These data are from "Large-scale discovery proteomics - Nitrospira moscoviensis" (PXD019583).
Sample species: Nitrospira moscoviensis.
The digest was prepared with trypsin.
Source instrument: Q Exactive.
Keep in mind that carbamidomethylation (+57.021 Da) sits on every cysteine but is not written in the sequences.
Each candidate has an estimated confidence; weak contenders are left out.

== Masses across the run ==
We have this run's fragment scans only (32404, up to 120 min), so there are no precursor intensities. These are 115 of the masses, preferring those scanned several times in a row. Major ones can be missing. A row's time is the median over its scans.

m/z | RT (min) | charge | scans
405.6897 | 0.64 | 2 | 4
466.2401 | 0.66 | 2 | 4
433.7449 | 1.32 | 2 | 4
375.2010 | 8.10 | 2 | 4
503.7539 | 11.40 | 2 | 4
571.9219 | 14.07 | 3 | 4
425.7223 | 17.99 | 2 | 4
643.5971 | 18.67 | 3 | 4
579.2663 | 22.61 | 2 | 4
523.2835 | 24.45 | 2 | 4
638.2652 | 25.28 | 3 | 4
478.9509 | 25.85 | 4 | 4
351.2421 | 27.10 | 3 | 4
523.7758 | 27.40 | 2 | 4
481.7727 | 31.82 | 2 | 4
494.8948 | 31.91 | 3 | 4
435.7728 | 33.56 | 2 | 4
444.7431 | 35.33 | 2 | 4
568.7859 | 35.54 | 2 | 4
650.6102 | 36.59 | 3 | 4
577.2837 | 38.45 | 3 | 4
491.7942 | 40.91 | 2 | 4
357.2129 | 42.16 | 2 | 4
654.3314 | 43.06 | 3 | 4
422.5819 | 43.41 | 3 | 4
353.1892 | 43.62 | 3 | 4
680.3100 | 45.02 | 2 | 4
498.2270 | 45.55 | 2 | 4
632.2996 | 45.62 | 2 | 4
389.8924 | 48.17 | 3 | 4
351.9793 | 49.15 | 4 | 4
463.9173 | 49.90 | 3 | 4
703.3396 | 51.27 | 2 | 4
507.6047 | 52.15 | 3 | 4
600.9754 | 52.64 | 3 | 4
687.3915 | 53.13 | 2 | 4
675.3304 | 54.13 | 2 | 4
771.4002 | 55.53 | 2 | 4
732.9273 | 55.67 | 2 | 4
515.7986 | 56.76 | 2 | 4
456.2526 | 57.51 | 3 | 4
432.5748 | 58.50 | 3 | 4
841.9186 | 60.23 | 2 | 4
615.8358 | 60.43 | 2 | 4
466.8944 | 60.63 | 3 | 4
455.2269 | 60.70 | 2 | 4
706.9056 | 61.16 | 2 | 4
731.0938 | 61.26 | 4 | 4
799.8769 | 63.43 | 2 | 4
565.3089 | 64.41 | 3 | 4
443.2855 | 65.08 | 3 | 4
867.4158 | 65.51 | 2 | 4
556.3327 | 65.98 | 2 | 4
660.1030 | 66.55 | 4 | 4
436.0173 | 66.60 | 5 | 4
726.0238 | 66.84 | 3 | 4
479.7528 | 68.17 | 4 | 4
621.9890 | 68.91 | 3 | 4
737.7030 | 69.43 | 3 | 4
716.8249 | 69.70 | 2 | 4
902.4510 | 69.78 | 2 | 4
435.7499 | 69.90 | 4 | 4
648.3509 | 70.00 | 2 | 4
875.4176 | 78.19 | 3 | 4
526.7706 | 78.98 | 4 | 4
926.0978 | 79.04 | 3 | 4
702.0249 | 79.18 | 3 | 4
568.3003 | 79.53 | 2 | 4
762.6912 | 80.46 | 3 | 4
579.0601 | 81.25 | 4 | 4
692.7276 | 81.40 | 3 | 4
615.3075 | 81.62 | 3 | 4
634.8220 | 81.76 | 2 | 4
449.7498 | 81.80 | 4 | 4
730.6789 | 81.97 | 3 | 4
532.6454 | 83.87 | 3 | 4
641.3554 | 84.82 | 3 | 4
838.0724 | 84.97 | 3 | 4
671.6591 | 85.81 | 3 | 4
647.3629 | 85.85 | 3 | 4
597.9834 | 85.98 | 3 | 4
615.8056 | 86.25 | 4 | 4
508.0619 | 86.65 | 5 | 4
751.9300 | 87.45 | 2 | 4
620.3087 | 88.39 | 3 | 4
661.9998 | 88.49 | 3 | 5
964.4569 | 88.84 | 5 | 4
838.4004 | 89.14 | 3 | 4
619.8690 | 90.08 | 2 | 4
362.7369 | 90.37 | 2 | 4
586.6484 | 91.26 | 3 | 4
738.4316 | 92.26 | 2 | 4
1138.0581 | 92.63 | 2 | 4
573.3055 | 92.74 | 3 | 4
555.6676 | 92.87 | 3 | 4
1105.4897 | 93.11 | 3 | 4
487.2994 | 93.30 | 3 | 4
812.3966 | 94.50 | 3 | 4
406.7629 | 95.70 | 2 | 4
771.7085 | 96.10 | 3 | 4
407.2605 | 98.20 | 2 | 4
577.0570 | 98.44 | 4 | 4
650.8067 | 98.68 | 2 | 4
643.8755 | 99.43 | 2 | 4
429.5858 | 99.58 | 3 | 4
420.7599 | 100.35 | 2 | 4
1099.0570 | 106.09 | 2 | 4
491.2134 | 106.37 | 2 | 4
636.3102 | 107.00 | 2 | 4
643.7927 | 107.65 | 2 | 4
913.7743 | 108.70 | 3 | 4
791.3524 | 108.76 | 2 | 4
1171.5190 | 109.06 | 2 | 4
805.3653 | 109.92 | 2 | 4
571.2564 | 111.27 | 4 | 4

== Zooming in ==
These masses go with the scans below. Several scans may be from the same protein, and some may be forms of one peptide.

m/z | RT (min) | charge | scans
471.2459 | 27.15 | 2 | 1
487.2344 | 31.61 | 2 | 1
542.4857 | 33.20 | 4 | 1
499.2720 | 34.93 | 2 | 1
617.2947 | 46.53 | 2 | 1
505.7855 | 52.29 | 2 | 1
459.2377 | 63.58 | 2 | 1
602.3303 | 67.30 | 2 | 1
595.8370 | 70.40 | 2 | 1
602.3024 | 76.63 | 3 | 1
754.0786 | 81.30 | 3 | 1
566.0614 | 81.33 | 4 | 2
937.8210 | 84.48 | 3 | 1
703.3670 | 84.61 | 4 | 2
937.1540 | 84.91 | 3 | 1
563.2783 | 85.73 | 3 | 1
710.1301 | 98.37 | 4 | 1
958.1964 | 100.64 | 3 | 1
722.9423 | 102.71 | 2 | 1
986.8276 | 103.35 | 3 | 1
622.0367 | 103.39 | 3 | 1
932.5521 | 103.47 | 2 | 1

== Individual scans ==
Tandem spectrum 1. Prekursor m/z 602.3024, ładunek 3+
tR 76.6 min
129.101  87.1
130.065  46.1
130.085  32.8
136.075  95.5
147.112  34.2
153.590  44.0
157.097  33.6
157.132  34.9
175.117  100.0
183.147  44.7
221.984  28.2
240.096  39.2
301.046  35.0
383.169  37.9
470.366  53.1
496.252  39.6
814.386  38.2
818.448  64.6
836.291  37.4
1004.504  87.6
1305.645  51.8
Best candidate: VGGGGTAGMLADLTDRWK
Confidence: very likely, 90%
Other contenders: none found
From: Uncharacterized protein (NITMOv2_4556, A0A0K2GJ21)
Peak annotations: a2 = 129.101; y1-17 = 130.085; y1 = 147.112; b2 = 157.097; y6 = 818.448; y8 = 1004.504; y11 = 1305.645

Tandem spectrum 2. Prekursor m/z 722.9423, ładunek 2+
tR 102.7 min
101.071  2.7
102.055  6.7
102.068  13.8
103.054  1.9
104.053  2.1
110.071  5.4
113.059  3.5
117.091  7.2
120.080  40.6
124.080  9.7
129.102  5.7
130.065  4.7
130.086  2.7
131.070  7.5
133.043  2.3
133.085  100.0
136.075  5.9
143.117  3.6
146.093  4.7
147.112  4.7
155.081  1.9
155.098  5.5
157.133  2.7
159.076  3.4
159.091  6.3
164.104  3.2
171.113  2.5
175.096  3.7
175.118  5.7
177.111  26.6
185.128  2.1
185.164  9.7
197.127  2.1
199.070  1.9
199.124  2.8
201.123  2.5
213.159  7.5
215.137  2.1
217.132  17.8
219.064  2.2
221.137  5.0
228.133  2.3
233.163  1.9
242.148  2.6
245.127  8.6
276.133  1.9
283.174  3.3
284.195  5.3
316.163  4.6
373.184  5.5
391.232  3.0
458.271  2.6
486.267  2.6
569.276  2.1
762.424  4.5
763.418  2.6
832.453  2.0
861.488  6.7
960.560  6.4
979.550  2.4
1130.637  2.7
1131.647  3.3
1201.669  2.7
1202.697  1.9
Best candidate: no reliable match

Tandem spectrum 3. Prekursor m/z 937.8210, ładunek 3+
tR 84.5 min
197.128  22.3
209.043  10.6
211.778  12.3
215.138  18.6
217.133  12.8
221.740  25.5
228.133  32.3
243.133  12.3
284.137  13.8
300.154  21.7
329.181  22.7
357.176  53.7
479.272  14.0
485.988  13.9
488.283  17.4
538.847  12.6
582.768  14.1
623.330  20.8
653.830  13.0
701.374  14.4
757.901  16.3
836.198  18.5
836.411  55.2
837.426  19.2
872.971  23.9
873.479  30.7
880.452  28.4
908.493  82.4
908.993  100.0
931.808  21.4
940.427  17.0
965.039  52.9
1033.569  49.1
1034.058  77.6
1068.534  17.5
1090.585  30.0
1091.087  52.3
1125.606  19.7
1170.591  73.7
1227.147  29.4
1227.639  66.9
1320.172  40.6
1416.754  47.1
Best candidate: AVGEICNHLAATRPTAVNLFWAIER isolated at M+2
Confidence: near certain, 99%
Other contenders: none found
From: Methylthioribose-1-phosphate isomerase (mtnA, A0A0K2GCA0)
Peak annotations: EI-28 internal = 215.138; b3 = 228.133; EI internal = 243.133; GEI internal = 300.154; a4 = 329.181; b4 = 357.176; y4 = 488.283; y15^2 = 872.971; y15^2 isotope = 873.479; y23^3 = 880.452; y16^2 = 908.493; y16^2 isotope = 908.993; y17^2 = 965.039; y18^2 = 1033.569; b20^2 = 1068.534; y19^2 = 1090.585; y19^2 isotope = 1091.087; y20^2 = 1170.591; y21^2 = 1227.147; y21^2 isotope = 1227.639; y23^2 = 1320.172; y12 = 1416.754

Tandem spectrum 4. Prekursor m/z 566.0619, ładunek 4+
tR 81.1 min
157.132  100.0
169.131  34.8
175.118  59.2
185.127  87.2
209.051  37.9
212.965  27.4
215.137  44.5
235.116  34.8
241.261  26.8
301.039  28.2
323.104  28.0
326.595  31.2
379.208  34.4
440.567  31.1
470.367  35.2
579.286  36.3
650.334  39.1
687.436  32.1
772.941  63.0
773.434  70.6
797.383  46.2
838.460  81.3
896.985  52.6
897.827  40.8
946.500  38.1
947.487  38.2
Best candidate: LAIATDMGELKRPFAGIMAVR isolated at M+1
Confidence: very likely, 90%
Other contenders: none found
From: Putative Methyltransferase type 11 (NITMOv2_3380, A0A0K2GGM5)
Peak annotations: a2 = 157.132; y1 = 175.118; b2 = 185.127; y14^2 = 772.941; y15^2 = 838.460; y17^2 = 946.500

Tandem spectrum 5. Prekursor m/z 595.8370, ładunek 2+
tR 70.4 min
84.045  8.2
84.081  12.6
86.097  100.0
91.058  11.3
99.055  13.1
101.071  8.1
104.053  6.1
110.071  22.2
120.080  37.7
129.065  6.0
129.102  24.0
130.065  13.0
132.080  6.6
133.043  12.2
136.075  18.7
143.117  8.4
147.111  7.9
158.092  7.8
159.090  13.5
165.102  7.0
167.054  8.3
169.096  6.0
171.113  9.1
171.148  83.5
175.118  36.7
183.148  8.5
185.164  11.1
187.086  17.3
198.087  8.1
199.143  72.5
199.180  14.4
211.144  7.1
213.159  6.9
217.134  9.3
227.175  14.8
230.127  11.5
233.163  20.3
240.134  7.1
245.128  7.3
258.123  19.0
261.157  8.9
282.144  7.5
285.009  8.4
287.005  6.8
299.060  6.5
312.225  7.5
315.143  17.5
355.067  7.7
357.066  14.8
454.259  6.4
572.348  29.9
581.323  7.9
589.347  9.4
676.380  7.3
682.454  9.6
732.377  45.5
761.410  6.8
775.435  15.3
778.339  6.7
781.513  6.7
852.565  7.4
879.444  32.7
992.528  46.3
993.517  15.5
Best candidate: VVLFCGGLGLR
Confidence: near certain, 99%
Other contenders: none found
From: Glucose-1-phosphate cytidylyltransferase (rfbF, A0A0K2GFR5)
Peak annotations: imm L/I = 86.097; imm F = 120.080; imm C(cam) = 133.043; GL-28 internal = 143.117; y1-17 = 158.092; GL internal = 171.113; a2 = 171.148; y1 = 175.118; VL-28 internal = 185.164; b2 = 199.143; VL internal = 213.159; LF-28 internal = 233.163; LF internal = 261.157; b3 = 312.225; y6 = 572.348; y7 = 732.377; y8 = 879.444; y9 = 992.528

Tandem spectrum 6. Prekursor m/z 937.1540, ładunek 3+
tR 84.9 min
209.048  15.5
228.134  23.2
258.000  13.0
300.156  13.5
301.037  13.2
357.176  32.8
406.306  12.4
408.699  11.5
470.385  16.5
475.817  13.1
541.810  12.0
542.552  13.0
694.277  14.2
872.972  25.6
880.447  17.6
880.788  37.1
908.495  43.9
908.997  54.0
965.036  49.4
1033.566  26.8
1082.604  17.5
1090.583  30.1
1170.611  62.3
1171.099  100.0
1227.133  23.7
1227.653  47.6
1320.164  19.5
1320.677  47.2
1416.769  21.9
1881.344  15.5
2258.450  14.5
Best candidate: AVGEICNHLAATRPTAVNLFWAIER
Confidence: very likely, 90%
Other contenders: none found
From: Methylthioribose-1-phosphate isomerase (mtnA, A0A0K2GCA0)
Peak annotations: b3 = 228.134; GEI internal = 300.156; b4 = 357.176; y15^2 = 872.972; y23^3 = 880.447; y23^3 isotope = 880.788; y16^2 = 908.495; y16^2 isotope = 908.997; y17^2 = 965.036; y18^2 = 1033.566; y19^2 = 1090.583; y20^2 = 1170.611; y21^2 = 1227.133; y23^2 = 1320.164; y23^2 isotope = 1320.677; y12 = 1416.769

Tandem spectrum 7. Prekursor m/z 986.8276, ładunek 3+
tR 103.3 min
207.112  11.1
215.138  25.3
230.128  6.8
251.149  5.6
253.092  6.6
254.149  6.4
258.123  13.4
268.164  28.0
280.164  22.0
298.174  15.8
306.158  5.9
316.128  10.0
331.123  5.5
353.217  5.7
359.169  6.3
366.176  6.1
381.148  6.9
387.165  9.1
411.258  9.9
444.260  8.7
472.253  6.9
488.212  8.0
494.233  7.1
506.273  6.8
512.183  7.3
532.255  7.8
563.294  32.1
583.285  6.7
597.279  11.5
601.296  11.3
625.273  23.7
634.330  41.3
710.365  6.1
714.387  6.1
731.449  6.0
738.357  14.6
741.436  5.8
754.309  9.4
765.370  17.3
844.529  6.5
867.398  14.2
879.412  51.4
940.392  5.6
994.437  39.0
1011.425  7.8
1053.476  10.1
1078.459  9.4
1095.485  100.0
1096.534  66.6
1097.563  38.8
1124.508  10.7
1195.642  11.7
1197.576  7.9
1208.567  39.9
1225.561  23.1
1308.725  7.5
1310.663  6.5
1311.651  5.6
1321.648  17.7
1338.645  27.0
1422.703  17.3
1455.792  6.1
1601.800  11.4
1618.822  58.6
Best candidate: LTAWELMQDHIPVTLITDNMAGSLMR isolated at M+2
Confidence: near certain, 99%
Other contenders: none found
From: Methylthioribose-1-phosphate isomerase (mtnA, A0A0K2GCA0)
Peak annotations: b2 = 215.138; AW-28 internal = 230.128; HI internal = 251.149; DH internal = 253.092; AW internal = 258.123; b3-18 = 268.164; PVT-18 internal = 280.164; PVT internal = 298.174; y2 = 306.158; WE internal = 316.128; TDN internal = 331.123; TAW internal = 359.169; DHI internal = 366.176; QDH internal = 381.148; AWE internal = 387.165; IPVT internal = 411.258; a4 = 444.260; b4 = 472.253; TAWE internal = 488.212; QDHI internal = 494.233; y4 = 506.273; y5 = 563.294; b5-18 = 583.285; b5 = 601.296; y6 = 634.330; y7 = 765.370; y8 = 879.412; y9 = 994.437; y10-17 = 1078.459; y10 = 1095.485; y11 = 1208.567; b10 = 1225.561; y12 = 1321.648; b11 = 1338.645; y13 = 1422.703; y15-17 = 1601.800; y15 = 1618.822

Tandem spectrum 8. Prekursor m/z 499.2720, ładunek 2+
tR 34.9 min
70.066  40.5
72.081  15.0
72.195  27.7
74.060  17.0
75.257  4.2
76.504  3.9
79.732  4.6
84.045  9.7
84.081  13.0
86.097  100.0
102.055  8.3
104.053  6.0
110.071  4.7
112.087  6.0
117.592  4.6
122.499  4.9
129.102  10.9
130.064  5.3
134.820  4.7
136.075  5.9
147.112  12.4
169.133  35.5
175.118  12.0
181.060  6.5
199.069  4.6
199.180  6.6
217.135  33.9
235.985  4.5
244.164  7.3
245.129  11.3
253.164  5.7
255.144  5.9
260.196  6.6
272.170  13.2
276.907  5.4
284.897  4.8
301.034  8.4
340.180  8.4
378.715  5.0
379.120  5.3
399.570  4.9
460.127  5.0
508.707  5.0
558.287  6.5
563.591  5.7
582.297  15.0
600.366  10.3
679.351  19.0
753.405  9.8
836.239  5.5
Best candidate: no confident match

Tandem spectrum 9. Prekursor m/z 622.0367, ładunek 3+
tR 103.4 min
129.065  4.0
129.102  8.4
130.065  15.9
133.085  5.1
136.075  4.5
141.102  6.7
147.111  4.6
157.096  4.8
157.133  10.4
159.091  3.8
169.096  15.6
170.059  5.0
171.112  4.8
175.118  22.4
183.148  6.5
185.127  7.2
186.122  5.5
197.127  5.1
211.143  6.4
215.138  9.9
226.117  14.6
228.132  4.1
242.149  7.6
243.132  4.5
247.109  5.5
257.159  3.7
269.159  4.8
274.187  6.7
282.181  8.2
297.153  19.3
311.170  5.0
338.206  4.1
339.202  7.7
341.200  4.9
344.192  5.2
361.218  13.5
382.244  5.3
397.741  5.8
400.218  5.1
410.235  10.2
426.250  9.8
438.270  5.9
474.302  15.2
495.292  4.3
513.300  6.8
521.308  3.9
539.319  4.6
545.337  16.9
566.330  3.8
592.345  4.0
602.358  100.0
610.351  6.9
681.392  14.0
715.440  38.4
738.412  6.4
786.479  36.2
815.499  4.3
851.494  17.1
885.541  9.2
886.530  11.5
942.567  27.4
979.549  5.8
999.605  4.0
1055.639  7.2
Best candidate: GAPAIGVTAALGVALGALSVR
Confidence: near certain, 99%
Other contenders: none found
From: Methylthioribose-1-phosphate isomerase (mtnA, A0A0K2GCA0)
Peak annotations: b2 = 129.065; GV-28 internal = 129.102; AP-28 internal = 141.102; GV internal = 157.096; AI-28 internal = 157.133; AP internal = 169.096; IG internal = 171.112; y1 = 175.118; AI internal = 185.127; b3 = 226.117; GVA internal = 228.132; AIG internal = 242.149; y2-17 = 257.159; a4 = 269.159; y2 = 274.187; PAI internal = 282.181; b4 = 297.153; PAIG internal = 339.202; y3-17 = 344.192; y3 = 361.218; a5 = 382.244; b5 = 410.235; PAIGV internal = 438.270; y4 = 474.302; PAIGVT internal = 539.319; y5 = 545.337; b7 = 566.330; y6 = 602.358; y7 = 715.440; b9 = 738.412; y8 = 786.479; y9 = 885.541; y10 = 942.567; b12 = 979.549; y11 = 1055.639

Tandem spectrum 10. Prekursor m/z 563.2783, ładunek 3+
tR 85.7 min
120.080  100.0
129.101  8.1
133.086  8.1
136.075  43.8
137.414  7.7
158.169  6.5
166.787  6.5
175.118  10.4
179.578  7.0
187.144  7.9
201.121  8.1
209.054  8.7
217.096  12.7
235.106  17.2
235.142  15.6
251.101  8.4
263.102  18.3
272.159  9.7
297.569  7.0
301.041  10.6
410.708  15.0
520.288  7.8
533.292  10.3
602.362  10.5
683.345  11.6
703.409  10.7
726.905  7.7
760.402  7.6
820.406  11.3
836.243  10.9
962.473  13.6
Best candidate: FDYVSLAAHYTPFR isolated at M+1
Confidence: very likely, 90%
Other contenders: none found
From: Putative Methyltransferase type 11 (NITMOv2_3380, A0A0K2GGM5)
Peak annotations: imm F = 120.080; imm Y = 136.075; y1 = 175.118; SL internal = 201.121; a2 = 235.106; b2 = 263.102; SLA internal = 272.159; y6^2 = 410.708; y4 = 520.288; y5 = 683.345; y6 = 820.406; y8 = 962.473

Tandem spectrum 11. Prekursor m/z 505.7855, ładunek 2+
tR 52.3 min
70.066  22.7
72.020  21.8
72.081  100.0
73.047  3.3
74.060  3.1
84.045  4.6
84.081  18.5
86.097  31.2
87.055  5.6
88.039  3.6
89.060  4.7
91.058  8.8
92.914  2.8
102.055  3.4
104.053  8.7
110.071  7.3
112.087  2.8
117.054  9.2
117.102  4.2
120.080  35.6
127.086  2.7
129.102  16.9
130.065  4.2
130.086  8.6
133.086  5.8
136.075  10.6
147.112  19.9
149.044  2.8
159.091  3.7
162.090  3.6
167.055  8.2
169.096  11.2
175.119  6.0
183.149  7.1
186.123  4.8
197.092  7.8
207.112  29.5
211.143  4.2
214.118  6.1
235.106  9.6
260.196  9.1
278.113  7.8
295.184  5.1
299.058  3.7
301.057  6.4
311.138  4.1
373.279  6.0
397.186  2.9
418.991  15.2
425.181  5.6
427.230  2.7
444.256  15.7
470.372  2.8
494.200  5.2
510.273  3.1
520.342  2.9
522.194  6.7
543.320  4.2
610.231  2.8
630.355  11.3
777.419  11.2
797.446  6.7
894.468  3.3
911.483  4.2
Best candidate: VNGGYFILK
Confidence: near certain, 99%
Other contenders: none found
From: Glucose-1-phosphate cytidylyltransferase (rfbF, A0A0K2GFR5)
Peak annotations: imm V = 72.081; imm K-17 = 84.081; imm L/I = 86.097; imm N = 87.055; imm F = 120.080; y1-18 = 129.102; y1-17 = 130.086; imm Y = 136.075; y1 = 147.112; a2 = 186.123; b2-17 = 197.092; b2 = 214.118; y2 = 260.196; GGY internal = 278.113; b4-17 = 311.138; y3 = 373.279; GGYF internal = 425.181; y4 = 520.342; y7 = 797.446; y8-17 = 894.468; y8 = 911.483

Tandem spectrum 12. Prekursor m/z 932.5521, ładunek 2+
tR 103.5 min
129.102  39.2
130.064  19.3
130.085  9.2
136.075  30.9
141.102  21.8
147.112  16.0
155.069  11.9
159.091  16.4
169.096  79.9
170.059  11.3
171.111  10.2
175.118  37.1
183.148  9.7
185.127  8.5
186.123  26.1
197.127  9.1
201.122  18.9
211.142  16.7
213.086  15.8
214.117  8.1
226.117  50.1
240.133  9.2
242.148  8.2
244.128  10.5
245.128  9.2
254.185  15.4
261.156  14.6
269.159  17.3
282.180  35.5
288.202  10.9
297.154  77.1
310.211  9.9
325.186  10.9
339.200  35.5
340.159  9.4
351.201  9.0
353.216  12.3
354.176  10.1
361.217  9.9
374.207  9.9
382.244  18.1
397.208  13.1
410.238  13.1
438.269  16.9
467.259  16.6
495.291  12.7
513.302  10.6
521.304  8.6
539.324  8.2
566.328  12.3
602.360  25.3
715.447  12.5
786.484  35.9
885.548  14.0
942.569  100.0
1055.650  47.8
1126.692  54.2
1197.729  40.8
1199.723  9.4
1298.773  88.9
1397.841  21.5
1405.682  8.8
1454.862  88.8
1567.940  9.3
Same neutral mass as scan 9, at another charge and at about the same time. The peaks in common include scan 9's y1, y3, y6, y7, y8, y9, y10 and y11.
Best candidate: GAPAIGVTAALGVALGALSVR
Confidence: near certain, 99%
Other contenders: none found
From: Methylthioribose-1-phosphate isomerase (mtnA, A0A0K2GCA0)
Peak annotations: AP-28 internal = 141.102; AP internal = 169.096; IG internal = 171.111; y1 = 175.118; AI internal = 185.127; VT internal = 201.122; b3 = 226.117; APA internal = 240.133; AIG internal = 242.148; TAA internal = 244.128; a4 = 269.159; PAI internal = 282.180; b4 = 297.154; PAIG internal = 339.200; APAI internal = 353.216; y3 = 361.217; a5 = 382.244; b5 = 410.238; PAIGV internal = 438.269; b6 = 467.259; b7 = 566.328; y6 = 602.360; y7 = 715.447; y8 = 786.484; y9 = 885.548; y10 = 942.569; y11 = 1055.650; y12 = 1126.692; y13 = 1197.729; y14 = 1298.773; y15 = 1397.841; y16 = 1454.862; y17 = 1567.940

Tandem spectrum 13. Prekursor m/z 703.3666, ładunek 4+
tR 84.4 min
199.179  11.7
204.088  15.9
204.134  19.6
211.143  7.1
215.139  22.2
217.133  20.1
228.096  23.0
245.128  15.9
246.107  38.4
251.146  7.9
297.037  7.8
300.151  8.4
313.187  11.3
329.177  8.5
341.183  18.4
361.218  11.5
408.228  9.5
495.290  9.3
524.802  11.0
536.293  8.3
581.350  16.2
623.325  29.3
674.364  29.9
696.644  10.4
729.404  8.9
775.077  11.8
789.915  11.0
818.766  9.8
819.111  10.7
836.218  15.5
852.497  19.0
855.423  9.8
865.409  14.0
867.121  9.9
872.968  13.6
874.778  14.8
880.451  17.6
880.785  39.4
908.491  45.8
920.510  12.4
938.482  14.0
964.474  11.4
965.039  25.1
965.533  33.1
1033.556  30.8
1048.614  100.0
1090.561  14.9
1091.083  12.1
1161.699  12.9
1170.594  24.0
Best candidate: AVGEICNHLAATRPTAVNLFWAIER isolated at M+1
Confidence: very likely, 90%
Other contenders: none found
From: Methylthioribose-1-phosphate isomerase (mtnA, A0A0K2GCA0)
Peak annotations: GEI internal = 300.151; y5-17^2 = 329.177; y5 = 674.364; y15^2 = 872.968; y23^3 = 880.451; y23^3 isotope = 880.785; y16^2 = 908.491; b18^2 = 938.482; y17^2 = 965.039; y17^2 isotope = 965.533; y18^2 = 1033.556; y20^2 = 1170.594

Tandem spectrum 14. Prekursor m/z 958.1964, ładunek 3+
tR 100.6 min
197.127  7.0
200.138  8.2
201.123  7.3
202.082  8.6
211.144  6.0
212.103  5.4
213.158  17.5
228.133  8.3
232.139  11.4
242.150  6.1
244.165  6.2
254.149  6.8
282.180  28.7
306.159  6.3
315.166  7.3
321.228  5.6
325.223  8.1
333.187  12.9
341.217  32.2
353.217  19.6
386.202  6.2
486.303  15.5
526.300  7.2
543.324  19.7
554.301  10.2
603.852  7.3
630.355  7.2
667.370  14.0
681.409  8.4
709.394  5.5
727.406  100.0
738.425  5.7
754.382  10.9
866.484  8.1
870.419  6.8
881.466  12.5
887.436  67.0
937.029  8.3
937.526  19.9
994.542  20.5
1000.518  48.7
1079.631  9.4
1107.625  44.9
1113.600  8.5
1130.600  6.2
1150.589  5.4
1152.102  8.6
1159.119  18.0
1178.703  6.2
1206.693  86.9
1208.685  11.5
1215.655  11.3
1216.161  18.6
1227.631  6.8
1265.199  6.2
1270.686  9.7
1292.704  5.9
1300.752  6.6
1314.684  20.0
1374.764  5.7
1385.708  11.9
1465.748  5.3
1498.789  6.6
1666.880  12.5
Best candidate: unidentified

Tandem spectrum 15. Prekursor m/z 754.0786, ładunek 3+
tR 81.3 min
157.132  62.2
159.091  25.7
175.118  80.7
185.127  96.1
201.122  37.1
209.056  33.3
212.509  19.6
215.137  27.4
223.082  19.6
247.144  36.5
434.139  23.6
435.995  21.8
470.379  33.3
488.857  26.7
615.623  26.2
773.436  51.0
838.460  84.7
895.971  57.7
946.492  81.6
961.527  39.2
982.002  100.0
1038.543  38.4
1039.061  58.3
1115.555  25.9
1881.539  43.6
Best candidate: LAIATDMGELKRPFAGIMAVR
Confidence: very likely, 90%
Other contenders: none found
From: Putative Methyltransferase type 11 (NITMOv2_3380, A0A0K2GGM5)
Peak annotations: a2 = 157.132; y1 = 175.118; b2 = 185.127; y15^2 = 838.460; y16^2 = 895.971; y17^2 = 946.492; y9 = 961.527; y18^2 = 982.002; y19^2 = 1038.543

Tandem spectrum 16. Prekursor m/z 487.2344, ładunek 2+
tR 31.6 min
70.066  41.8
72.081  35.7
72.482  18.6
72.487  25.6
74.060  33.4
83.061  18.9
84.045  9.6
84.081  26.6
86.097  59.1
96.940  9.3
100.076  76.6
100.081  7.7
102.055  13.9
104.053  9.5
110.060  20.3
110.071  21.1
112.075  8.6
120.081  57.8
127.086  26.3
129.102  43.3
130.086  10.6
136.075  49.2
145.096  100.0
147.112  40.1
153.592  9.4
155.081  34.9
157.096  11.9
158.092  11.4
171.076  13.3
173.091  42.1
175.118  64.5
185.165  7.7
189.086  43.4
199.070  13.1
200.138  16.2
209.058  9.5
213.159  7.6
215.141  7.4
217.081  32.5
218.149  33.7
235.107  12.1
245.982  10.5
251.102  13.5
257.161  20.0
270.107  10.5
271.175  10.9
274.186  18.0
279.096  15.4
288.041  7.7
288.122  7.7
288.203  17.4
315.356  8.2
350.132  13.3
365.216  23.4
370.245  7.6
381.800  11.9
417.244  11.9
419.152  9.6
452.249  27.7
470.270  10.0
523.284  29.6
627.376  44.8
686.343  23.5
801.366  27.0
Best candidate: ATDYASFAK
Confidence: near certain, 99%
Other contenders: none found
From: Methylthioribose-1-phosphate isomerase (mtnA, A0A0K2GCA0)
Peak annotations: imm T = 74.060; imm K-17 = 84.081; imm F = 120.081; y1-18 = 129.102; y1-17 = 130.086; imm Y = 136.075; a2 = 145.096; y1 = 147.112; b2-18 = 155.081; b2 = 173.091; y2-18 = 200.138; y2 = 218.149; b3-18 = 270.107; b3 = 288.122; DYA internal = 350.132; y3 = 365.216; y4 = 452.249; y5 = 523.284; y6 = 686.343; y7 = 801.366

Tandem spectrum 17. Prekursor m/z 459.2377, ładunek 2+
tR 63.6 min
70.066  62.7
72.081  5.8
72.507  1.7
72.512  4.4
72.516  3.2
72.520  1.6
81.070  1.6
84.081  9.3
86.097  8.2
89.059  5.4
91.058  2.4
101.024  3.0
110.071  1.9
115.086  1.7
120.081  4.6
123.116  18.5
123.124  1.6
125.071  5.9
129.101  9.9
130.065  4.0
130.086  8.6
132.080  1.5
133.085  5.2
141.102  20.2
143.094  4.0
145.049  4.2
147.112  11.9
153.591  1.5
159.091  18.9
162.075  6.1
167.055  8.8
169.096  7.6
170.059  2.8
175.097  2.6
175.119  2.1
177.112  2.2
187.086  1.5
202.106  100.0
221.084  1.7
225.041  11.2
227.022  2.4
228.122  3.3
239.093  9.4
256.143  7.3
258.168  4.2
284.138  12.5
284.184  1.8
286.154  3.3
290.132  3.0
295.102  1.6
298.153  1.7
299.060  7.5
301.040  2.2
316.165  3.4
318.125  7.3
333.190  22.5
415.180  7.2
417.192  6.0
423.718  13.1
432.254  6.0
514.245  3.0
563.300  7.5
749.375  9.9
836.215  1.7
Best candidate: APWMVWK
Confidence: near certain, 99%
Other contenders: none found
From: Glucose-1-phosphate cytidylyltransferase (rfbF, A0A0K2GFR5)
Peak annotations: imm P = 70.066; imm V = 72.081; imm K-17 = 84.081; y1-18 = 129.101; y1-17 = 130.086; a2 = 141.102; y1 = 147.112; imm W = 159.091; b2 = 169.096; y2-17 = 316.165; y2 = 333.190; PWM internal = 415.180; WMV internal = 417.192; y6^2 = 423.718; y3 = 432.254; PWMV internal = 514.245; y4 = 563.300; y5 = 749.375

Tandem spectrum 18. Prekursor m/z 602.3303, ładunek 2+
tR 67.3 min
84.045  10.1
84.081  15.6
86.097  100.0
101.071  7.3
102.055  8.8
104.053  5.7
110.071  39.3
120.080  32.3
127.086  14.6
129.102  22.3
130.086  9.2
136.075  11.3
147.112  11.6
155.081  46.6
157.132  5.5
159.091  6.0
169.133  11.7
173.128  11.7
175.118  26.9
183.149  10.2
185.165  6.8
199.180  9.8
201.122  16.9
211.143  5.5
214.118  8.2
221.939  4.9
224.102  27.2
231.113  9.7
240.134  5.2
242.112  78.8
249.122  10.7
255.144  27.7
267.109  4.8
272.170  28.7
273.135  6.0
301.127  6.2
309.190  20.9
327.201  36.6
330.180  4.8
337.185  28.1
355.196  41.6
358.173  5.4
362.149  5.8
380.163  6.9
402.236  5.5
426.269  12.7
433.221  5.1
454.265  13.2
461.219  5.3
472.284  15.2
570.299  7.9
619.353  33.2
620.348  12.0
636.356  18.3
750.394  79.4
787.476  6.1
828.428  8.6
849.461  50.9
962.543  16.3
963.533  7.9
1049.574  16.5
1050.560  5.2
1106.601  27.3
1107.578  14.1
Best candidate: PGSLVMFTVPR
Confidence: near certain, 99%
Other contenders: none found
From: Fe2OG dioxygenase domain-containing protein (NITMOv2_3669, A0A0K2GGJ4)
Peak annotations: imm L/I = 86.097; imm M = 104.053; imm F = 120.080; a2 = 127.086; b2 = 155.081; SL-28 internal = 173.128; y1 = 175.118; SL internal = 201.122; a3 = 214.118; b3-18 = 224.102; VM internal = 231.113; b3 = 242.112; FT internal = 249.122; y2-17 = 255.144; y2 = 272.170; a4 = 327.201; b4-18 = 337.185; b4 = 355.196; MFT-18 internal = 362.149; MFT internal = 380.163; a5 = 426.269; b5 = 454.265; y4 = 472.284; y5 = 619.353; y6 = 750.394; y7 = 849.461; y8 = 962.543; y9 = 1049.574; y10 = 1106.601

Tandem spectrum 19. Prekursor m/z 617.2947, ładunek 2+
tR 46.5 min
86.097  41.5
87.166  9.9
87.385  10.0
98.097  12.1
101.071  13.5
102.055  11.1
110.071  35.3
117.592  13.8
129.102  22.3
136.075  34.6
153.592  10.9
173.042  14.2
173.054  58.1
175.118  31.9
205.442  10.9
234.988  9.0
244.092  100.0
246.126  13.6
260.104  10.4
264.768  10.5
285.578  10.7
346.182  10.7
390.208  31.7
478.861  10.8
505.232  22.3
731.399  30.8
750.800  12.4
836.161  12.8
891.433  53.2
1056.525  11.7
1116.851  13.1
Best candidate: DGAVCLLDQSR
Confidence: near certain, 99%
Other contenders: none found
From: Methylthioribose-1-phosphate isomerase (mtnA, A0A0K2GCA0)
Peak annotations: imm L/I = 86.097; imm Q = 101.071; b2 = 173.054; y1 = 175.118; b3 = 244.092; VC internal = 260.104; y3 = 390.208; y4 = 505.232; y6 = 731.399; y7 = 891.433

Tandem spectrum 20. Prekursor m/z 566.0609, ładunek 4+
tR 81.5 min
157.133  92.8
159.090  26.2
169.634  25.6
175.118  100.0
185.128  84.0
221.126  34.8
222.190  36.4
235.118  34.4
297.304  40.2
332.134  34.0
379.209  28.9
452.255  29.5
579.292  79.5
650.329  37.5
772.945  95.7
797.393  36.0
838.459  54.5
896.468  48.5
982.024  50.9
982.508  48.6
Best candidate: LAIATDMGELKRPFAGIMAVR isolated at M+1
Confidence: very likely, 85%
Other contenders: none of these, long shot, 15%
From: Putative Methyltransferase type 11 (NITMOv2_3380, A0A0K2GGM5)
Peak annotations: a2 = 157.133; y1 = 175.118; b2 = 185.128; y14^2 = 772.945; y15^2 = 838.459; y18^2 = 982.024

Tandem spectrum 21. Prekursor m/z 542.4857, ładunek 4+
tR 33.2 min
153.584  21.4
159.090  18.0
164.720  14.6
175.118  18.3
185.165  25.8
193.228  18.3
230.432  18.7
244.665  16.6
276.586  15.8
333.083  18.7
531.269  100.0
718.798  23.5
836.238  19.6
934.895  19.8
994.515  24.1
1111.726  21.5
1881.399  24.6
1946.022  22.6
Best candidate: AGDCLLTHDDTDQGHPMAGR
Confidence: toss-up, 60%
Other contenders: none of these, toss-up, 40%
From: Fe2OG dioxygenase domain-containing protein (NITMOv2_3669, A0A0K2GGJ4), if the peptide is right
Peak annotations: y1 = 175.118; y5 = 531.269; y13^2 = 718.798

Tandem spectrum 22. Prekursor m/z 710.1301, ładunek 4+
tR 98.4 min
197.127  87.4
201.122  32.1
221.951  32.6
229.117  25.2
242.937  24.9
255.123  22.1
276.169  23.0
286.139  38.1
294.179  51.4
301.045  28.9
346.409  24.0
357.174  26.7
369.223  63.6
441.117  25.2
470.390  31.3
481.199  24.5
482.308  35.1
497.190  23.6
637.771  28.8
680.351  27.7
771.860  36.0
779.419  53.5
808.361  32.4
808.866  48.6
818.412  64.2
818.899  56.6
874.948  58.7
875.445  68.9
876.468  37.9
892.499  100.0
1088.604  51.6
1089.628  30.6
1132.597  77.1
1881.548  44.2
Best candidate: no reliable match

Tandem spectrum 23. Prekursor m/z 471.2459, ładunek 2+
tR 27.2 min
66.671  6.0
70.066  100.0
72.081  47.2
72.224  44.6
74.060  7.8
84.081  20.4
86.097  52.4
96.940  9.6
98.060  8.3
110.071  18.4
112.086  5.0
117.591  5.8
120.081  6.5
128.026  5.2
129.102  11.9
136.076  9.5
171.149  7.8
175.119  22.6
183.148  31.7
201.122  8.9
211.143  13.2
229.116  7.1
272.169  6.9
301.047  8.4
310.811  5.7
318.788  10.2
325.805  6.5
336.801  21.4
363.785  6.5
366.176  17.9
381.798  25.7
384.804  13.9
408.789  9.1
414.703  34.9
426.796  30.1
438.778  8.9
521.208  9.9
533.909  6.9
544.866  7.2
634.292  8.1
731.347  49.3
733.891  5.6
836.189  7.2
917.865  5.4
Best candidate: LPPLACDR
Confidence: near certain, 99%
Other contenders: none found
From: Uncharacterized protein (NITMOv2_4556, A0A0K2GJ21)
Peak annotations: imm P = 70.066; imm L/I = 86.097; imm R-17 = 112.086; y1 = 175.119; a2 = 183.148; b2 = 211.143; y6^2 = 366.176; y7^2 = 414.703; y4 = 521.208; y5 = 634.292; y6 = 731.347

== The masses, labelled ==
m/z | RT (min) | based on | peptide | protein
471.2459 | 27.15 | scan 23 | LPPLACDR | Uncharacterized protein (A0A0K2GJ21)
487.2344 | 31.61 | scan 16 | ATDYASFAK | mtnA
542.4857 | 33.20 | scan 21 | AGDCLLTHDDTDQGHPMAGR (uncertain) | Fe2OG dioxygenase domain-containing protein (A0A0K2GGJ4), if the peptide is right
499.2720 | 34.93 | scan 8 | no label | -
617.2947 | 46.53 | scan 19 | DGAVCLLDQSR | mtnA
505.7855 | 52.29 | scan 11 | VNGGYFILK | rfbF
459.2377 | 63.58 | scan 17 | APWMVWK | rfbF
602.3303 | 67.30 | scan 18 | PGSLVMFTVPR | Fe2OG dioxygenase domain-containing protein (A0A0K2GGJ4)
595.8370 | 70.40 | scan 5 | VVLFCGGLGLR | rfbF
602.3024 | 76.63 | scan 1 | VGGGGTAGMLADLTDRWK | Uncharacterized protein (A0A0K2GJ21)
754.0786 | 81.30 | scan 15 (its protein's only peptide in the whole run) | LAIATDMGELKRPFAGIMAVR | Putative Methyltransferase type 11 (A0A0K2GGM5) (rests on one peptide)
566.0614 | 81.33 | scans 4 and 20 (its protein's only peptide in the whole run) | LAIATDMGELKRPFAGIMAVR isolated at M+1 | Putative Methyltransferase type 11 (A0A0K2GGM5) (rests on one peptide)
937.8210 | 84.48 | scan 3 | AVGEICNHLAATRPTAVNLFWAIER isolated at M+2 | mtnA
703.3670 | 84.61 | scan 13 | AVGEICNHLAATRPTAVNLFWAIER isolated at M+1 | mtnA
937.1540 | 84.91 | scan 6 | AVGEICNHLAATRPTAVNLFWAIER | mtnA
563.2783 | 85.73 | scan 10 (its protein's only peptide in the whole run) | FDYVSLAAHYTPFR isolated at M+1 | Putative Methyltransferase type 11 (A0A0K2GGM5) (rests on one peptide)
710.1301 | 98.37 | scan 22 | no label | -
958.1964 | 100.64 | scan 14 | no label | -
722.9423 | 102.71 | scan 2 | no label | -
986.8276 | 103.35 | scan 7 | LTAWELMQDHIPVTLITDNMAGSLMR isolated at M+2 | mtnA
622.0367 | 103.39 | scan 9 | GAPAIGVTAALGVALGALSVR | mtnA
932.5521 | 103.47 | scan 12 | GAPAIGVTAALGVALGALSVR | mtnA

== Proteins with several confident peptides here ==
- Scans 1 and 23: 2 peptides of Uncharacterized protein (NITMOv2_4556, A0A0K2GJ21). These scans cover residues 162-169 and 598-615 of its 671 residues.
- Scans 3, 6, 7, 9, 12, 13, 16 and 19: 5 peptides of Methylthioribose-1-phosphate isomerase (mtnA, A0A0K2GCA0). These scans cover residues 9-19, 46-100 and 199-224 of its 342 residues.
- Scans 4, 10, 15 and 20: 2 peptides of Putative Methyltransferase type 11 (NITMOv2_3380, A0A0K2GGM5). These scans cover residues 71-91 and 144-157 of its 259 residues.
- Scans 5, 11 and 17: 3 peptides of Glucose-1-phosphate cytidylyltransferase (rfbF, A0A0K2GFR5). These scans cover residues 3-13, 186-194 and 251-257 of its 267 residues.